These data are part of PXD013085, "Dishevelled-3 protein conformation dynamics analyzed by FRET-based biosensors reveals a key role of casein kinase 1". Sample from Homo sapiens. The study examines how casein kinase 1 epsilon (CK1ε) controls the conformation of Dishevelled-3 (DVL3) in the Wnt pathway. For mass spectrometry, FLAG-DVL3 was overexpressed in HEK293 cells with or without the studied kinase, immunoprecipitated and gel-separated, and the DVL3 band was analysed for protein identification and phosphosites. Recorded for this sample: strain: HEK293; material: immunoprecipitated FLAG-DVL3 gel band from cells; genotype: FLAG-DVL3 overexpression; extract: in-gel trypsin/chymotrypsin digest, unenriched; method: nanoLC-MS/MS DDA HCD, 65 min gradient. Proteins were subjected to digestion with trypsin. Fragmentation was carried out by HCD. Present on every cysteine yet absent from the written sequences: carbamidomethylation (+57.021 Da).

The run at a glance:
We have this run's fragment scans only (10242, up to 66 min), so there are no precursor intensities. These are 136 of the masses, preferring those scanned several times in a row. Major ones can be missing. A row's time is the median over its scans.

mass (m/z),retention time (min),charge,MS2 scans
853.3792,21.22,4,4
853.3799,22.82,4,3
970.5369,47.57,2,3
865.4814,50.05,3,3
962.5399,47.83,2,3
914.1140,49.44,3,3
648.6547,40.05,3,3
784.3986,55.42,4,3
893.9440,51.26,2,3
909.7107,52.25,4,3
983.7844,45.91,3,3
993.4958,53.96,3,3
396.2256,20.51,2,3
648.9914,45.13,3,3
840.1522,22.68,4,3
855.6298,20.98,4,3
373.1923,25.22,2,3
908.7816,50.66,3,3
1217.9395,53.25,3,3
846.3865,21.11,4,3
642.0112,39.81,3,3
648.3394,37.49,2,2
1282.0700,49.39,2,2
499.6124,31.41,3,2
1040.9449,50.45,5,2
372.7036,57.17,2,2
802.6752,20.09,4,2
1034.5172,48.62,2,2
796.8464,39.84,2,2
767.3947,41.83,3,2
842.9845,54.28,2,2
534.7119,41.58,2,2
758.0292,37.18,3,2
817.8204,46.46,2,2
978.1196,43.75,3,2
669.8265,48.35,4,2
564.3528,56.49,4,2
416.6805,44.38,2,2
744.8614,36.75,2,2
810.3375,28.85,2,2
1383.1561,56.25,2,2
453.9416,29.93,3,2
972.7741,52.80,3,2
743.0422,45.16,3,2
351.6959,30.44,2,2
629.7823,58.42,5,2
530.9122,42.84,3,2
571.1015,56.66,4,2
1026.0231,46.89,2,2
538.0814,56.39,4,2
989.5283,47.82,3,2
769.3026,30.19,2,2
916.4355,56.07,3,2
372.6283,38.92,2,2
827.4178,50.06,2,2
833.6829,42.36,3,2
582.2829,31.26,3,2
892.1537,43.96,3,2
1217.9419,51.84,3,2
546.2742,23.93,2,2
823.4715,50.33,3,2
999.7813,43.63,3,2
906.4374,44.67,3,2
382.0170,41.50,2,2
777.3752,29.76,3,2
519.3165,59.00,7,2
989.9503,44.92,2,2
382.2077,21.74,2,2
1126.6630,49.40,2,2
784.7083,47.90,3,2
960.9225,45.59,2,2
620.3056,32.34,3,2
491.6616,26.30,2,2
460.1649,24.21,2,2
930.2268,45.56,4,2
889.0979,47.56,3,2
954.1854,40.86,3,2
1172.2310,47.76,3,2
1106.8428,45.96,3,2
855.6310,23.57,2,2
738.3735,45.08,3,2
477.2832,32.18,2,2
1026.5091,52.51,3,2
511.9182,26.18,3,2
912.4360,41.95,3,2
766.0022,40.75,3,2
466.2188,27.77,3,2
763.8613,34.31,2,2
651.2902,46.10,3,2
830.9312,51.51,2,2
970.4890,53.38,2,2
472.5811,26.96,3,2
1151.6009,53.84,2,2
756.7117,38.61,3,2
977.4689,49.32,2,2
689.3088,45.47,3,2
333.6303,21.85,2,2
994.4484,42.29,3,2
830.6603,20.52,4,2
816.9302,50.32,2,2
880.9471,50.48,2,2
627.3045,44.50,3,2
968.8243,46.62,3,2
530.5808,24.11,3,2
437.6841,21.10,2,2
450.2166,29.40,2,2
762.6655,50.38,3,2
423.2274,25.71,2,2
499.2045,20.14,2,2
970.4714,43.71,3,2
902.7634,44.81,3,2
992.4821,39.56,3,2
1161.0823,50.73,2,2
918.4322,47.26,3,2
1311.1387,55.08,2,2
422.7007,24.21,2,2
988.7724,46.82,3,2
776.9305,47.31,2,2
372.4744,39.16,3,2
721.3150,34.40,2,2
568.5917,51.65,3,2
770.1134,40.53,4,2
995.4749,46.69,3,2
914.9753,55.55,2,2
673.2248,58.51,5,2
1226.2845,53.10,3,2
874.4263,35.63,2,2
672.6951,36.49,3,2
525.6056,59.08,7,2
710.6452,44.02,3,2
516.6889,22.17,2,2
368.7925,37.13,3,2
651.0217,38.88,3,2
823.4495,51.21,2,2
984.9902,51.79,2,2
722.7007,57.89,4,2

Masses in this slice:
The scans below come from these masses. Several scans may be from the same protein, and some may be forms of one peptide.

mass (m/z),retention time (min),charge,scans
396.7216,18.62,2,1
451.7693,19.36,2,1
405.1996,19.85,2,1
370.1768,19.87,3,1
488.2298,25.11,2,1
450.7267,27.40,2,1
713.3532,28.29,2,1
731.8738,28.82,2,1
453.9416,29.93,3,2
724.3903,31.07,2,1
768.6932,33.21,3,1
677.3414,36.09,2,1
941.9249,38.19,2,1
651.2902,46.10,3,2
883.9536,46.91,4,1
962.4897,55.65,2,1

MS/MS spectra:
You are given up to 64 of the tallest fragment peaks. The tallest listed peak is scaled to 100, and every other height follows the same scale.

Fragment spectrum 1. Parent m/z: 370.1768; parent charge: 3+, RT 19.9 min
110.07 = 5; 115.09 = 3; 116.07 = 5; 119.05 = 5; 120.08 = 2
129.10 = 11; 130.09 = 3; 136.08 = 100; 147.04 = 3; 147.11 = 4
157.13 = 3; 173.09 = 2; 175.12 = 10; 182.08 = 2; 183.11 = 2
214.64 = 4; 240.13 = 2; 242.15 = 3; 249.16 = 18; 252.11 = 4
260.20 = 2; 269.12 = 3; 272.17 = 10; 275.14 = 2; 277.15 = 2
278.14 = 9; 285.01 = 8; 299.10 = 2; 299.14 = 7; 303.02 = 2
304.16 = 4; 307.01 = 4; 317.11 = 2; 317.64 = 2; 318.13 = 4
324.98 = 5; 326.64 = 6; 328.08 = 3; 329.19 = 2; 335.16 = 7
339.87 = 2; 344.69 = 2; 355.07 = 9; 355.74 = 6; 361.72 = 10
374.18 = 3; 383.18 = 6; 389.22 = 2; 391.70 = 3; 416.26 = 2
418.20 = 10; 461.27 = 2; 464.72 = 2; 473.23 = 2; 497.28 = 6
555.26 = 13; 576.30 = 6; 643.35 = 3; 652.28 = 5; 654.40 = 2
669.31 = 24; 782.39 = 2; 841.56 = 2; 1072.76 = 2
Peaks accounted for: y1 +R = 175.12 | y2 +E = 304.16 | y3 +N = 418.20 | y4 +H = 555.26 | y4²⁺ = 278.14 | y5 +N = 669.31 | y5²⁺ = 335.16 | y6 +I = 782.39 | y6²⁺ = 391.70 | y7²⁺ +Y = 473.23 | y5-NH3 = 652.28 | y5-NH3²⁺ = 326.64 | y6-NH3²⁺ = 383.18 | y7-NH3²⁺ = 464.72 | a2 = 299.14 | int YI-CO = 249.16 | int NH = 252.11 | int YI = 277.15 | immonium H = 110.07 | immonium Y = 136.08
Sequence: YYINHNER
Posterior probability: 99%
Protein: Pleckstrin homology domain-containing family A member 5 (PLEKHA5, Q9HAU0)

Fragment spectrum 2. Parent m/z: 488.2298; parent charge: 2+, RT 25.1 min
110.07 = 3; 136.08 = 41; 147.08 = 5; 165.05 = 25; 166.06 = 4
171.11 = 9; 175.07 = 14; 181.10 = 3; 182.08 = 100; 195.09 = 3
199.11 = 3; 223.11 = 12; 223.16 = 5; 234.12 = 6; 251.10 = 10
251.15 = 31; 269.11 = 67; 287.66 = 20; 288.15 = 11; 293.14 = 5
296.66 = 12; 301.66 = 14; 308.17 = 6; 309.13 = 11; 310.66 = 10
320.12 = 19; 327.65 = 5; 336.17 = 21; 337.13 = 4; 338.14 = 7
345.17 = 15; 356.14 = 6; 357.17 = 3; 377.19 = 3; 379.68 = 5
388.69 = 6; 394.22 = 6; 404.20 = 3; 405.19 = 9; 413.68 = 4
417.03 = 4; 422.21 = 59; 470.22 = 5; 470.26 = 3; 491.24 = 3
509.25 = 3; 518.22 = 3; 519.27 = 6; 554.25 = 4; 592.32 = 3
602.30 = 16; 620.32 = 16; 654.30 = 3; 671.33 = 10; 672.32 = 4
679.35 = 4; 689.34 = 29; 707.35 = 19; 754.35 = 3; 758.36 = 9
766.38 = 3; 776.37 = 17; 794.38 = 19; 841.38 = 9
Peaks accounted for: y1 +Y = 182.08 | y5 = 554.25 | b2 +GI = 171.11 | b3 +H = 308.17 | b4 +N = 422.21 | b5 +S = 509.25 | b7 +IG = 679.35 | b8 +D = 794.38 | b4-H2O = 404.20 | b4-NH3 = 405.19 | b5-H2O = 491.24 | b8-H2O = 776.37 | b8-H2O²⁺ = 388.69 | a4 = 394.22 | a8 = 766.38 | immonium H = 110.07 | immonium Y = 136.08
Sequence: GIHNSIGDY
Posterior probability: 99%
Protein: Desmoplakin (DSP, P15924)

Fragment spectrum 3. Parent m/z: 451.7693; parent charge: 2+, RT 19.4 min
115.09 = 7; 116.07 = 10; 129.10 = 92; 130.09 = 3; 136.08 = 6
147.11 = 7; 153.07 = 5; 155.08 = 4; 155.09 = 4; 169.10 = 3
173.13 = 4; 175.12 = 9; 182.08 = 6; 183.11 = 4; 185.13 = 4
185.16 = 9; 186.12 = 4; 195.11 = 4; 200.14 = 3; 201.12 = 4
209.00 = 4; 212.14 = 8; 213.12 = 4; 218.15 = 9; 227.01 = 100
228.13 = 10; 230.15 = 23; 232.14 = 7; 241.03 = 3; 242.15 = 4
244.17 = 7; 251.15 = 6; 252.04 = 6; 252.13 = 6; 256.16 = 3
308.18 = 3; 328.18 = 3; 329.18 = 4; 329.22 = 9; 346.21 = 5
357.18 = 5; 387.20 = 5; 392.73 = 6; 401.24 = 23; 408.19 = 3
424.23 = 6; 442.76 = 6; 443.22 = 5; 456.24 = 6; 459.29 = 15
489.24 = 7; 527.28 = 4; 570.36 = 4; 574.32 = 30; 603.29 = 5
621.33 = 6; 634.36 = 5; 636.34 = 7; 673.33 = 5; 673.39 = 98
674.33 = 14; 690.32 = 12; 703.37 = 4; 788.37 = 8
Peaks accounted for: y1 +K = 147.11 | y2 +A = 218.15 | y3 +Q = 346.21 | y4 +L = 459.29 | y5 +D = 574.32 | y6 +V = 673.39 | y7²⁺ +K = 401.24 | b2 +TK = 230.15 | b3 +V = 329.22 | y1-H2O = 129.10 | y1-NH3 = 130.09 | y2-H2O = 200.14 | y2-NH3 = 201.12 | y3-NH3 = 329.18 | y7-NH3²⁺ = 392.73 | b2-H2O = 212.14 | b2-NH3 = 213.12 | precursor-H2O²⁺ = 442.76 | int DLQ = 357.18 | int VDLQ = 456.24
Sequence: TKVDLQAK
Posterior probability: 99%
Protein: Keratin, type II cytoskeletal 1 (KRT1, P04264) (or a close relative), a common contaminant

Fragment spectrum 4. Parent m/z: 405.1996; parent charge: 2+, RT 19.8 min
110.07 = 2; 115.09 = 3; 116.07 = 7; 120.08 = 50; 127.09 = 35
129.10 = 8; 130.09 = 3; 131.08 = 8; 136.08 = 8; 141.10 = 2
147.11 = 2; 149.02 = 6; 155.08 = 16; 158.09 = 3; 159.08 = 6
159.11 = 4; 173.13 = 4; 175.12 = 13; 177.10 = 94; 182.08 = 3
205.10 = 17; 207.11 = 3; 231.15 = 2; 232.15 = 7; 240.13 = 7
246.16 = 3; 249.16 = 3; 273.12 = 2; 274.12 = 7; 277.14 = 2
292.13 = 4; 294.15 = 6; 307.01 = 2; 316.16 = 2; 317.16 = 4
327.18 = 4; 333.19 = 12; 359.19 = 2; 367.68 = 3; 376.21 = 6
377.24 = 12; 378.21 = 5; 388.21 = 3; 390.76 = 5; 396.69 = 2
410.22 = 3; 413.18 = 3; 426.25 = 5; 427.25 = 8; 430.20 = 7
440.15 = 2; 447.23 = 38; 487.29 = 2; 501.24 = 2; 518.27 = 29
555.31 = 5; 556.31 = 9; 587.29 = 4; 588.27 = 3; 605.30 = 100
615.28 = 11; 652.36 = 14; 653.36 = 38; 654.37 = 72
Peaks accounted for: y1 +R = 175.12 | y2 +A = 246.16 | y3 +S = 333.19 | y4 +N = 447.23 | y5 +A = 518.27 | y6 +S = 605.30 | b2 +GF = 205.10 | b3 +S = 292.13 | y1-NH3 = 158.09 | y3-NH3 = 316.16 | y4-NH3 = 430.20 | y5-NH3 = 501.24 | y6-H2O = 587.29 | y6-NH3 = 588.27 | y6-H2O²⁺ = 294.15 | y7-H2O²⁺ = 367.68 | b3-H2O = 274.12 | a2 = 177.10 | int SA-CO = 131.08 | int SA = 159.08 | int SAN = 273.12 | immonium F = 120.08
Sequence: GFSANSAR
Posterior probability: 95%
Protein: Keratin, type II cytoskeletal 6A (KRT6A, P02538) (or a close relative), a common contaminant

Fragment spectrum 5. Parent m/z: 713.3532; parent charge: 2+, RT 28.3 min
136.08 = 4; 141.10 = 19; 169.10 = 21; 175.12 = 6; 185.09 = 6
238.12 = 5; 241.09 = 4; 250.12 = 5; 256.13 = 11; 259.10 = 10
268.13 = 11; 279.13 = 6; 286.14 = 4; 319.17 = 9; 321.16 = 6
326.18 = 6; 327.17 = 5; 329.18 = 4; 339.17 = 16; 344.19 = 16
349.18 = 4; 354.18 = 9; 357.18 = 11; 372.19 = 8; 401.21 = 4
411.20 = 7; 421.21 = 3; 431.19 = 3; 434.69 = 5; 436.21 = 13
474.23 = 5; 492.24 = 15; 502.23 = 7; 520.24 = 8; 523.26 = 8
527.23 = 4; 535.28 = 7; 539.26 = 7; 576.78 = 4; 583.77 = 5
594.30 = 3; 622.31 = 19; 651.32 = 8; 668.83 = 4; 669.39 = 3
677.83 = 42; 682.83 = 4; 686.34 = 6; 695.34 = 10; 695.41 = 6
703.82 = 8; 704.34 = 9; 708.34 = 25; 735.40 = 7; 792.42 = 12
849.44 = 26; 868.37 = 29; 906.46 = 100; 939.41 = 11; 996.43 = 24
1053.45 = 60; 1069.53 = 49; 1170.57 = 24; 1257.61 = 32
Peaks accounted for: y1 +R = 175.12 | y3 +SS = 349.18 | y4 +S = 436.21 | y5 +V = 535.28 | y6 +S = 622.31 | y7 +L = 735.40 | y8 +G = 792.42 | y9 +G = 849.44 | y10 +G = 906.46 | y11 +Y = 1069.53 | y12 +T = 1170.57 | y13 +S = 1257.61 | y14²⁺ +P = 677.83 | b2 +AP = 169.10 | b3 +S = 256.13 | b4 +T = 357.18 | b5 +Y = 520.24 | y12-H2O²⁺ = 576.78 | y14-H2O²⁺ = 668.83 | b3-H2O = 238.12 | b4-H2O = 339.17 | b5-H2O = 502.23 | a2 = 141.10 | a4 = 329.18 | a5 = 492.24 | precursor-H2O²⁺ = 704.34 | int PS = 185.09 | int PST-H2O = 268.13 | int PST = 286.14 | immonium Y = 136.08
Sequence: APSTYGGGLSVSSSR
Posterior probability: 99%
Protein: Keratin, type I cytoskeletal 14 (KRT14, P02533) (or a close relative), a common contaminant

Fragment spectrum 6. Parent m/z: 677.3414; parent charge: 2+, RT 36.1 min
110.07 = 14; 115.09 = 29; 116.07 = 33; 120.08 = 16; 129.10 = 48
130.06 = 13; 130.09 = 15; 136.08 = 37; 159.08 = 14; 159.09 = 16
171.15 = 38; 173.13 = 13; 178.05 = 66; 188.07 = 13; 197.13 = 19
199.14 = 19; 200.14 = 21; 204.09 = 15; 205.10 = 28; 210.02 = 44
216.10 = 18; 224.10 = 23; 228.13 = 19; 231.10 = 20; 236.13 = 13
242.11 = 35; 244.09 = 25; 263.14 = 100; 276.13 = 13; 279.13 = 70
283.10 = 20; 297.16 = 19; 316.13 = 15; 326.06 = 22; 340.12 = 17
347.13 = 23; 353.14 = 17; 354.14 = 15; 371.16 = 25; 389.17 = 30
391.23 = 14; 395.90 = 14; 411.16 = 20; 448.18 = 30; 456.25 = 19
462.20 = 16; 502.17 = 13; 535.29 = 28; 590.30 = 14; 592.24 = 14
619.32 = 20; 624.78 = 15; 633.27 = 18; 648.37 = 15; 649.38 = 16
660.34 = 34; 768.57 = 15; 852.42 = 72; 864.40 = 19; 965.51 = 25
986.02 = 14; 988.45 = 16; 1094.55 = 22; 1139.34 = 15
Peaks accounted for: y2 +PF = 263.14 | y3 +K = 391.23 | y5 +GS = 535.29 | y6 +I = 648.37 | y8 +GM[Oxidation] = 852.42 | y9 +I = 965.51 | y10 +E = 1094.55 | b2 +GT = 159.08 | b4 +TE = 389.17 | b3-H2O = 242.11 | b4-H2O = 371.16 | immonium F = 120.08
Sequence: GTTEIGM[Oxidation]IGSKPF
Posterior probability: 99%
Protein: Pleckstrin homology domain-containing family A member 5 (PLEKHA5, Q9HAU0)

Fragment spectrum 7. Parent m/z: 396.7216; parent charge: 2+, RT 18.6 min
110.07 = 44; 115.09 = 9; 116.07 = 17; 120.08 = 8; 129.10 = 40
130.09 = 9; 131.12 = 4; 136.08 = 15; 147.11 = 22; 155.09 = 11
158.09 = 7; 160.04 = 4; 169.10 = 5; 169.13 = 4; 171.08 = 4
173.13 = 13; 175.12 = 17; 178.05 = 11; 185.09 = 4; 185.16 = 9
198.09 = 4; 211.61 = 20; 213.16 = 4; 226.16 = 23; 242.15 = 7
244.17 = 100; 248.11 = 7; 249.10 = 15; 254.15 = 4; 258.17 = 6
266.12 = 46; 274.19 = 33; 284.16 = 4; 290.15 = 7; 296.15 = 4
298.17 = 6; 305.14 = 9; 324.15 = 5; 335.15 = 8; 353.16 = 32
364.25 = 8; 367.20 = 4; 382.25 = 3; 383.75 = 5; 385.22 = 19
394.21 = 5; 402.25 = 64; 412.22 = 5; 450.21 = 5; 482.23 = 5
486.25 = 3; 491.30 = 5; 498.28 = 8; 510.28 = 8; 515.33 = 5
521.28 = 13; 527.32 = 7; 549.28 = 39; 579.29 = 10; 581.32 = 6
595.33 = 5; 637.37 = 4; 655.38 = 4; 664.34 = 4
Peaks accounted for: y1 +K = 147.11 | y2 +P = 244.17 | y5 +PSV = 527.32 | y6 +Q = 655.38 | b2 +HQ = 266.12 | b4 +PS = 450.21 | b5 +V = 549.28 | y1-H2O = 129.10 | y1-NH3 = 130.09 | y2-H2O = 226.16 | y6-H2O = 637.37 | b2-H2O = 248.11 | b2-NH3 = 249.10 | a5 = 521.28 | int PSV = 284.16 | int QPSV = 412.22 | immonium H = 110.07
Sequence: HQPSVPK
Posterior probability: 95%
Protein: Transcriptional-regulating factor 1 (TRERF1, Q96PN7)

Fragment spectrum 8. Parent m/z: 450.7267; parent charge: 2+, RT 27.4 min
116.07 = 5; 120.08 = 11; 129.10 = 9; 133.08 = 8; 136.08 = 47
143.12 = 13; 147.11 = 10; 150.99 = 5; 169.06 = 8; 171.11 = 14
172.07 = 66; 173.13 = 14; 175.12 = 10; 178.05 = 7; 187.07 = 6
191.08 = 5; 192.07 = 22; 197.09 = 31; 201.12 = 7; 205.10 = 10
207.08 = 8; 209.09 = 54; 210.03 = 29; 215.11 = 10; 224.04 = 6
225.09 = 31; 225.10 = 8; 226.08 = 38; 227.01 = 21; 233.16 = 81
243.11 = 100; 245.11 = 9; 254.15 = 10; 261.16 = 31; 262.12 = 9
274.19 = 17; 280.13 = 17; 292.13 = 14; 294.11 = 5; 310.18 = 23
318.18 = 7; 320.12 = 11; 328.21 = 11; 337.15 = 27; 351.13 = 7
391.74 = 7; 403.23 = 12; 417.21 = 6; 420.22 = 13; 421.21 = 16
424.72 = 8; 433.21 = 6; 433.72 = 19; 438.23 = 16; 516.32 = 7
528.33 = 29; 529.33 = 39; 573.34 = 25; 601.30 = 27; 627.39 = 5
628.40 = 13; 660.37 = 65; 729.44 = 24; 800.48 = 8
Peaks accounted for: y1 +K = 147.11 | y2 +Y = 310.18 | y3 +Q = 438.23 | y4 +Y = 601.30 | b2 +EG = 187.07 | y1-H2O = 129.10 | y3-H2O = 420.22 | y3-NH3 = 421.21 | b2-H2O = 169.06 | immonium Y = 136.08
Sequence: EGLYQYK
Posterior probability: 80%
Not ruled out: none of these, 20%
Protein: Eukaryotic translation initiation factor 3 subunit A (EIF3A, Q14152), if the peptide is right

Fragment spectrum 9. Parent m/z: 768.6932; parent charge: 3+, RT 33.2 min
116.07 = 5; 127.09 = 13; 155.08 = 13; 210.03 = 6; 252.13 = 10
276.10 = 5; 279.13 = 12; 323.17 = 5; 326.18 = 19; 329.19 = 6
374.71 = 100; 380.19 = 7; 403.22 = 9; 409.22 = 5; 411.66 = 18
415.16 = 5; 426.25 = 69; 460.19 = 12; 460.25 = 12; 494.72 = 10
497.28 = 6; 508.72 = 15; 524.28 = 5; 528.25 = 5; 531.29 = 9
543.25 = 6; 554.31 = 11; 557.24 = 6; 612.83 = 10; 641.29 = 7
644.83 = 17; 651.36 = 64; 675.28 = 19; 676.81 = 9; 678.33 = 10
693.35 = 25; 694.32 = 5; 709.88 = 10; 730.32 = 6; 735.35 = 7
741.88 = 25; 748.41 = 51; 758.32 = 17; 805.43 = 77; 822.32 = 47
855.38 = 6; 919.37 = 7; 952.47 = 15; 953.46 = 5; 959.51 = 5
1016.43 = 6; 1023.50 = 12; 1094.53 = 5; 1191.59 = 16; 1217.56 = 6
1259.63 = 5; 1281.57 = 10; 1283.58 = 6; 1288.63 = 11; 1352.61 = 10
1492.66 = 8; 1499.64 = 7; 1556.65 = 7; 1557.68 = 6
Peaks accounted for: -
Sequence: none found

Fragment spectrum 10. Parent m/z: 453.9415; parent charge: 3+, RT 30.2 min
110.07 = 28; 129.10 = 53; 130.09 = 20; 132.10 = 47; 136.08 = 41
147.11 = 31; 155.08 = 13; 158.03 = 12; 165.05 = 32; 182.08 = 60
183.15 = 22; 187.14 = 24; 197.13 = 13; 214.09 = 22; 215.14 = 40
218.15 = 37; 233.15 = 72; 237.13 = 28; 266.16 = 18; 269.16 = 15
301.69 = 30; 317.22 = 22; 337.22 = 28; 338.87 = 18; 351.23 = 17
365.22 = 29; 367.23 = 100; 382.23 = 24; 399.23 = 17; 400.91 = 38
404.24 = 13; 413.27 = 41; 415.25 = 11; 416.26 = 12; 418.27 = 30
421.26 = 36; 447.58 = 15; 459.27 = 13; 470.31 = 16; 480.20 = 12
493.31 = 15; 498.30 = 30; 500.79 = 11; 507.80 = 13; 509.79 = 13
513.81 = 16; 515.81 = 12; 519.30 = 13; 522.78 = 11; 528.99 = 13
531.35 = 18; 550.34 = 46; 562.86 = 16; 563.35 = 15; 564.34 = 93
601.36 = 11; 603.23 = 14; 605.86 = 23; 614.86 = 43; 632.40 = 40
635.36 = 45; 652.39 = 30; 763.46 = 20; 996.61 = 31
Peaks accounted for: -
Sequence: no confident match

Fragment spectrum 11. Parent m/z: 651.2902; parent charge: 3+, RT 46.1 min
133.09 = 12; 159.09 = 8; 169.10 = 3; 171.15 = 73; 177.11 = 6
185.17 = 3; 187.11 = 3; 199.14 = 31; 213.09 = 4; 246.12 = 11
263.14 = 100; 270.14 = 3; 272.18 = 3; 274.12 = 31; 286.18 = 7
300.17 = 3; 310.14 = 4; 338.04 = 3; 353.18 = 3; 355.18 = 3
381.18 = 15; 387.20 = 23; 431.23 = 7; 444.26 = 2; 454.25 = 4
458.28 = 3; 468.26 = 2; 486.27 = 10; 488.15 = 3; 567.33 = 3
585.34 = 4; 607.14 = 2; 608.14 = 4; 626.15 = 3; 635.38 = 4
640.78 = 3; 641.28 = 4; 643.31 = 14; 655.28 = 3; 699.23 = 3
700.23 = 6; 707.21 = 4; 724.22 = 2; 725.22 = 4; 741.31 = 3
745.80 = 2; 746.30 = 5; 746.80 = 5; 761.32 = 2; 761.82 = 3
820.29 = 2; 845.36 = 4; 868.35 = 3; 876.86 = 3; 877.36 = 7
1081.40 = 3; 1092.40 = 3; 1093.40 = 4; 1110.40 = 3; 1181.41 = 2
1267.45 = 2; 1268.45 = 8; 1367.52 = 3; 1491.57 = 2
Peaks accounted for: y2 +AP = 187.11 | y10 = 1181.41 | y11 +S = 1268.45 | y12 +V = 1367.52 | b2 +VV = 199.14 | b3 +S = 286.18 | b5 +WL = 585.34 | y2-H2O = 169.10 | y3-CH4SO = 270.14 | b4-H2O = 454.25 | b5-H2O = 567.33 | a2 = 171.15 | int SWL = 387.20 | int VSWL = 486.27 | immonium W = 159.09
Sequence: VVSWLVSS[Phospho]DNPQPEM[Oxidation]AP
Posterior probability: 50%
Not ruled out: VVSWLVS[Phospho]SDNPQPEM[Oxidation]AP, 20%; VVSWLVSS[Phospho]DNP[Oxidation]QPEMAP, 5%; none of these, 25%
Same sequence; the site is what is uncertain.
Protein: Segment polarity protein dishevelled homolog DVL-2 (DVL2, O14641), if the peptide is right

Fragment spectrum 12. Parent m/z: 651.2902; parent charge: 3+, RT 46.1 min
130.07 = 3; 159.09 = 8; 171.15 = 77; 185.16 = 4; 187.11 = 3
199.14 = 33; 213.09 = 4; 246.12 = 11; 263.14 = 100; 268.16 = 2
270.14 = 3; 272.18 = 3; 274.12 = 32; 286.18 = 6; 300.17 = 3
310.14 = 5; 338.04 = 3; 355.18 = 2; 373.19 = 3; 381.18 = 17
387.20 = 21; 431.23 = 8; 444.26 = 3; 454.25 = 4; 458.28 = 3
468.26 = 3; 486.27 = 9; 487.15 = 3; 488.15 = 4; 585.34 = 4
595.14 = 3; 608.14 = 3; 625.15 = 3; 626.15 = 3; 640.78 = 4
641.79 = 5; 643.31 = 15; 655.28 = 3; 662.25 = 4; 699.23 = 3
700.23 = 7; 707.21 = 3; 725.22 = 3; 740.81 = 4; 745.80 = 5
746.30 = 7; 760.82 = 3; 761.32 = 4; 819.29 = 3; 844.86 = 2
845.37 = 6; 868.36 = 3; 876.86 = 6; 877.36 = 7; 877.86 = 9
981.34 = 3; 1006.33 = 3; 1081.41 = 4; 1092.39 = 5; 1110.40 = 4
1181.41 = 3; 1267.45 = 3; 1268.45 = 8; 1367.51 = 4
Peaks accounted for: y2 +AP = 187.11 | y10 = 1181.41 | y11 +S = 1268.45 | y12 +V = 1367.51 | b2 +VV = 199.14 | b3 +S = 286.18 | b5 +WL = 585.34 | y3-CH4SO = 270.14 | b3-H2O = 268.16 | b4-H2O = 454.25 | a2 = 171.15 | int VSW-H2O = 355.18 | int VSW = 373.19 | int SWL = 387.20 | int VSWL = 486.27 | immonium W = 159.09
Sequence: VVSWLVSS[Phospho]DNPQPEM[Oxidation]AP
Posterior probability: 45%
Not ruled out: VVSWLVS[Phospho]SDNPQPEM[Oxidation]AP, 15%; none of these, 40%
Same sequence; the site is what is uncertain.
Protein: Segment polarity protein dishevelled homolog DVL-2 (DVL2, O14641), if the peptide is right

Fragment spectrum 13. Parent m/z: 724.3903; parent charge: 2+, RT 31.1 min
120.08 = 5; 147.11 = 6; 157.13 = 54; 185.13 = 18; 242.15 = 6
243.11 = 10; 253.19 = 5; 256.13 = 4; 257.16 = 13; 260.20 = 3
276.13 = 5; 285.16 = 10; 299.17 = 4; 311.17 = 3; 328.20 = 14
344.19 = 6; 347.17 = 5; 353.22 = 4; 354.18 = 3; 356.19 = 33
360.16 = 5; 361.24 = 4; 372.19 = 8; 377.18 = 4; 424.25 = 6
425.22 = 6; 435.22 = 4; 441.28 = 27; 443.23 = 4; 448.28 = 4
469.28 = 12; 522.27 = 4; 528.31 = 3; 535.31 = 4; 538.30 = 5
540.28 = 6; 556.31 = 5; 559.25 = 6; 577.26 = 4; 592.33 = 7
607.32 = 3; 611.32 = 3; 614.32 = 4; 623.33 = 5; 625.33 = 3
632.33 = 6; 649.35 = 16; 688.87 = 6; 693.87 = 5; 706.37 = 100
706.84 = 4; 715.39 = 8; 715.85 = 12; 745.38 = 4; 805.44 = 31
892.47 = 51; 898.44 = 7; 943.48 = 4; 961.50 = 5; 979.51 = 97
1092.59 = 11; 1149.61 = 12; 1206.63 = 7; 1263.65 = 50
Peaks accounted for: y1 +K = 147.11 | y2 +I = 260.20 | y3 +T = 361.24 | y4 +S = 448.28 | y5 +S = 535.31 | y6 +G = 592.33 | y7 +G = 649.35 | y8 +G = 706.37 | y9 +V = 805.44 | y10 +S = 892.47 | y11 +S = 979.51 | y12 +L = 1092.59 | y13 +G = 1149.61 | y14 +G = 1206.63 | y15 +G = 1263.65 | y15²⁺ = 632.33 | y16²⁺ +I = 688.87 | b2 +AI = 185.13 | b3 +G = 242.15 | b4 +G = 299.17 | b5 +G = 356.19 | b6 +L = 469.28 | b7 +S = 556.31 | y11-H2O = 961.50 | y15-H2O²⁺ = 623.33 | b7-H2O = 538.30 | b8-H2O = 625.33 | a2 = 157.13 | a5 = 328.20 | a6 = 441.28 | a7 = 528.31 | precursor-H2O²⁺ = 715.39 | int IGGG = 285.16
Sequence: AIGGGLSSVGGGSSTIK
Posterior probability: 99%
Protein: Keratin, type II cytoskeletal 6A (KRT6A, P02538) (or a close relative), a common contaminant

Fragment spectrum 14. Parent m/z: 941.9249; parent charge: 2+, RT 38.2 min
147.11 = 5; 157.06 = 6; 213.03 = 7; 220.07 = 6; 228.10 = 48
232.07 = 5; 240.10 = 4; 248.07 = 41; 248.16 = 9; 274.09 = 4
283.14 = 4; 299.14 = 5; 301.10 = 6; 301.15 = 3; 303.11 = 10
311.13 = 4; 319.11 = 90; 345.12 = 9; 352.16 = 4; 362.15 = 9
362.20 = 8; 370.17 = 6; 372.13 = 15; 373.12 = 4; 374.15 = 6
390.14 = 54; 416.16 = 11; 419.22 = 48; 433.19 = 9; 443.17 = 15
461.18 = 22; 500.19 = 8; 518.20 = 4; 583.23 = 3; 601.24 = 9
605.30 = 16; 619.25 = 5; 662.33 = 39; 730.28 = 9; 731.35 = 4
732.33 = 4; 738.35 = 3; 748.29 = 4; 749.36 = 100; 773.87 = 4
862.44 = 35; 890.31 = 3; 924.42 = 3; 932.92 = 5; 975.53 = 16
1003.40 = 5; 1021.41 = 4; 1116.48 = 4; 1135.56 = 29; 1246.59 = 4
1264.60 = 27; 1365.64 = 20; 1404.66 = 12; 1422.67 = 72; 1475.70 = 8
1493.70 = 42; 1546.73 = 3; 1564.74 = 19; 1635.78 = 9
Peaks accounted for: y1 +K = 147.11 | y2 +T = 248.16 | y3 +N = 362.20 | y4 +G = 419.22 | y5 +W = 605.30 | y6 +G = 662.33 | y7 +S = 749.36 | y8 +I = 862.44 | y9 +L = 975.53 | y10 +C = 1135.56 | y11 +E = 1264.60 | y12 +T = 1365.64 | y13 +G = 1422.67 | y14 +A = 1493.70 | y15 +A = 1564.74 | y16 +A = 1635.78 | b2 +SC = 248.07 | b3 +A = 319.11 | b4 +A = 390.14 | b5 +A = 461.18 | b6 +G = 518.20 | b7 +T = 619.25 | b8 +E = 748.29 | b10 +CL = 1021.41 | y7-H2O = 731.35 | y7-NH3 = 732.33 | y11-H2O = 1246.59 | y13-H2O = 1404.66 | y14-H2O = 1475.70 | y14-H2O²⁺ = 738.35 | y15-H2O = 1546.73 | y15-H2O²⁺ = 773.87 | b3-H2O = 301.10 | b4-H2O = 372.13 | b5-H2O = 443.17 | b6-H2O = 500.19 | b7-H2O = 601.24 | b8-H2O = 730.28 | b9-H2O = 890.31 | b10-H2O = 1003.40 | b11-H2O = 1116.48 | a2 = 220.07 | a4 = 362.15 | a5 = 433.19 | precursor-H2O²⁺ = 932.92 | int CA = 232.07 | int AAGT = 301.15 | int CAA = 303.11 | int CAAA = 374.15
Sequence: SCAAAGTECLISGWGNTK
Posterior probability: 99%
Protein: Trypsin (P00761, Sus scrofa), a common contaminant

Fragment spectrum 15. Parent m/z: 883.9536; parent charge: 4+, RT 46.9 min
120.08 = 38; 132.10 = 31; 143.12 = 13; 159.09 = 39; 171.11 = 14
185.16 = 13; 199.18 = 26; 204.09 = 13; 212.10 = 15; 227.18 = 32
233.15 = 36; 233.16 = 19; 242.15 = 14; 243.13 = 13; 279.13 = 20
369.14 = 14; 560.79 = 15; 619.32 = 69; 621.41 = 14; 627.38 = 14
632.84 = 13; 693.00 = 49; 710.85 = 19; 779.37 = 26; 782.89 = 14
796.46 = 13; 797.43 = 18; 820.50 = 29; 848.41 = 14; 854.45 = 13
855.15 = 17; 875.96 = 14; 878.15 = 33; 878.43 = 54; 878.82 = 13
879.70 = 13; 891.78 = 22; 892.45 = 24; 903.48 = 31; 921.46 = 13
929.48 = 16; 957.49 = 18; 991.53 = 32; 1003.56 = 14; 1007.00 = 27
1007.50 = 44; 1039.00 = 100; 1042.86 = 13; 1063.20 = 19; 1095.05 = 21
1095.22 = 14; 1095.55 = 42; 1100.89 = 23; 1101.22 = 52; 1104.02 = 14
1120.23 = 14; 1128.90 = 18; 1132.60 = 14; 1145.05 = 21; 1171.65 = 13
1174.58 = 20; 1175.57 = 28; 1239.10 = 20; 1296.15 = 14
Peaks accounted for: y1 +L = 132.10 | y2 +T = 233.15 | b2 +LG = 171.11 | b7 = 779.37 | b8 +V = 878.43 | b9 +L = 991.53 | b10²⁺ +E = 560.79 | b13²⁺ +GNE = 710.85 | b15²⁺ +QF = 848.41 | b30³⁺ = 1100.89 | y15-NH3²⁺ = 797.43 | y16-NH3²⁺ = 854.45 | a2 = 143.12 | precursor-NH3⁴⁺ = 879.70 | immonium F = 120.08 | b30³⁺+i = 1101.22
Sequence: LGEHNIDVLEGNEQFINAAKIITHPNFNGNTL
Posterior probability: 75%
Not ruled out: none of these, 25%
Protein: Trypsin (P00761, Sus scrofa), a common contaminant, if the peptide is right

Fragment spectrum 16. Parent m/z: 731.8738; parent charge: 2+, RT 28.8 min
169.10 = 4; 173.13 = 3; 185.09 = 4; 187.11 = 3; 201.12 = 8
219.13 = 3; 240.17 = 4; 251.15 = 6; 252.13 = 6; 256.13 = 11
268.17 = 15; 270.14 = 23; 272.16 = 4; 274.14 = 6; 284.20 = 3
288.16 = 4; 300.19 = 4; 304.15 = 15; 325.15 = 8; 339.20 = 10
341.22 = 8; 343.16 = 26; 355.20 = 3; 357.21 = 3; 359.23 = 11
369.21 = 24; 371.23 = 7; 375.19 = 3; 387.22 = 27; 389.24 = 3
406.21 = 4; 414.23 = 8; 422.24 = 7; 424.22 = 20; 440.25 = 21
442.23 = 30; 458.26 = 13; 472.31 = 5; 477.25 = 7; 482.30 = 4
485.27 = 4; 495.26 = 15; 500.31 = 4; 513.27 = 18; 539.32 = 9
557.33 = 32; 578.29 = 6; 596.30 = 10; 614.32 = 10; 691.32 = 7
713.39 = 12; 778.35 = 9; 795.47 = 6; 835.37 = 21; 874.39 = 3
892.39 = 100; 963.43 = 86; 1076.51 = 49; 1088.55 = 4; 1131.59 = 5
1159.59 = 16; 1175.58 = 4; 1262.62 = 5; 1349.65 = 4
Peaks accounted for: y3 +PST = 304.15 | y4 +A = 375.19 | y6 +CR = 691.32 | y7 +S = 778.35 | y8 +G = 835.37 | y9 +G = 892.39 | y10 +A = 963.43 | y11 +L = 1076.51 | y12 +V = 1175.58 | y13 +S = 1262.62 | y14 +S = 1349.65 | b2 +IS = 201.12 | b3 +S = 288.16 | b4 +V = 387.22 | b5 +L = 500.31 | b11 = 1088.55 | b12 +A = 1159.59 | y9-H2O = 874.39 | b3-H2O = 270.14 | b4-H2O = 369.21 | b5-H2O = 482.30 | a2 = 173.13 | a4 = 359.23 | a5 = 472.31 | a12 = 1131.59 | int AP = 169.10 | int PS = 185.09 | int SV = 187.11 | int APS = 256.13 | int SSV = 274.14 | int VLA = 284.20 | int SVL = 300.19 | int VLAG = 341.22 | int SVLA = 371.23
Sequence: ISSVLAGGSCRAPST
Posterior probability: 90%
Protein: Keratin, type I cytoskeletal 14 (KRT14, P02533) (or a close relative), a common contaminant

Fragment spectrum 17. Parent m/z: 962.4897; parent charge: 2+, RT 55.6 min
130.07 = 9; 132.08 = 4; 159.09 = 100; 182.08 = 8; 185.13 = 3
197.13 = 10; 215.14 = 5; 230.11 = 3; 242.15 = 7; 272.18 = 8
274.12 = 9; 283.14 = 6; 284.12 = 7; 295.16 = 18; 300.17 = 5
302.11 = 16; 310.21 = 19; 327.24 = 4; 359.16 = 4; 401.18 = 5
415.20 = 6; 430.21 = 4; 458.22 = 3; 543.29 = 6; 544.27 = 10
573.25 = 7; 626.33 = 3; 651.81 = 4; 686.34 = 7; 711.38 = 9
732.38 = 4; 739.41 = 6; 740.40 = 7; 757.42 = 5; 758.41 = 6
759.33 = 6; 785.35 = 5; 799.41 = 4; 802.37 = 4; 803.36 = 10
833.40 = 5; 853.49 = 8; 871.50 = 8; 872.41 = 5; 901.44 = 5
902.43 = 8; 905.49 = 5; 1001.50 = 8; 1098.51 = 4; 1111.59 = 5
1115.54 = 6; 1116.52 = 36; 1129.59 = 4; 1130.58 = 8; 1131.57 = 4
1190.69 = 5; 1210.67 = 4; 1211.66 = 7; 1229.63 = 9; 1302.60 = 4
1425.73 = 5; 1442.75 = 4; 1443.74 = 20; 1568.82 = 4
Peaks accounted for: -
Sequence: none found

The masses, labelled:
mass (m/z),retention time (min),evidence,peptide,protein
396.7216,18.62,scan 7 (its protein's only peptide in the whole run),HQPSVPK,TRERF1 (rests on one peptide)
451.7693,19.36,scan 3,TKVDLQAK,"KRT1 (or a close relative), a contaminant"
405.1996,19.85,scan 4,GFSANSAR,"KRT6A (or a close relative), a contaminant"
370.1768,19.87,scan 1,YYINHNER,PLEKHA5
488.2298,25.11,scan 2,GIHNSIGDY,DSP
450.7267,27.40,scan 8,EGLYQYK (uncertain),"EIF3A, if the peptide is right"
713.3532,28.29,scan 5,APSTYGGGLSVSSSR,"KRT14 (or a close relative), a contaminant"
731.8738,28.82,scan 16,ISSVLAGGSCRAPST,"KRT14 (or a close relative), a contaminant"
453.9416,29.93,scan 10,unknown,-
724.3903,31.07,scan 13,AIGGGLSSVGGGSSTIK,"KRT6A (or a close relative), a contaminant"
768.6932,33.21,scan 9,unknown,-
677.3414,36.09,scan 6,GTTEIGM[Oxidation]IGSKPF,PLEKHA5
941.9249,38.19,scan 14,SCAAAGTECLISGWGNTK,"Trypsin (P00761) of Sus scrofa, a contaminant"
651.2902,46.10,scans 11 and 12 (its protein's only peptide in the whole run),VVSWLVSS[Phospho]DNPQPEM[Oxidation]AP (only a guess),"DVL2, if the peptide is right (rests on one peptide)"
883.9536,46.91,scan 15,LGEHNIDVLEGNEQFINAAKIITHPNFNGNTL (uncertain),"Trypsin (P00761) of Sus scrofa, a contaminant, if the peptide is right"
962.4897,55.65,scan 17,unknown,-

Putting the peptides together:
- Scans 1 and 6: 2 peptides of Pleckstrin homology domain-containing family A member 5 (PLEKHA5, Q9HAU0). These scans cover residues 73-80 and 780-792 of its 1116 residues.
- Scans 4 and 13: 2 peptides of Keratin, type II cytoskeletal 6A (KRT6A, P02538), a common contaminant. These scans cover residues 17-24 and 534-550 of its 564 residues. Each could also come from a close relative.
- Scans 5 and 16: 2 peptides of Keratin, type I cytoskeletal 14 (KRT14, P02533), a common contaminant. These scans cover residues 31-56 of its 472 residues. 1 of the peptides could also come from a close relative.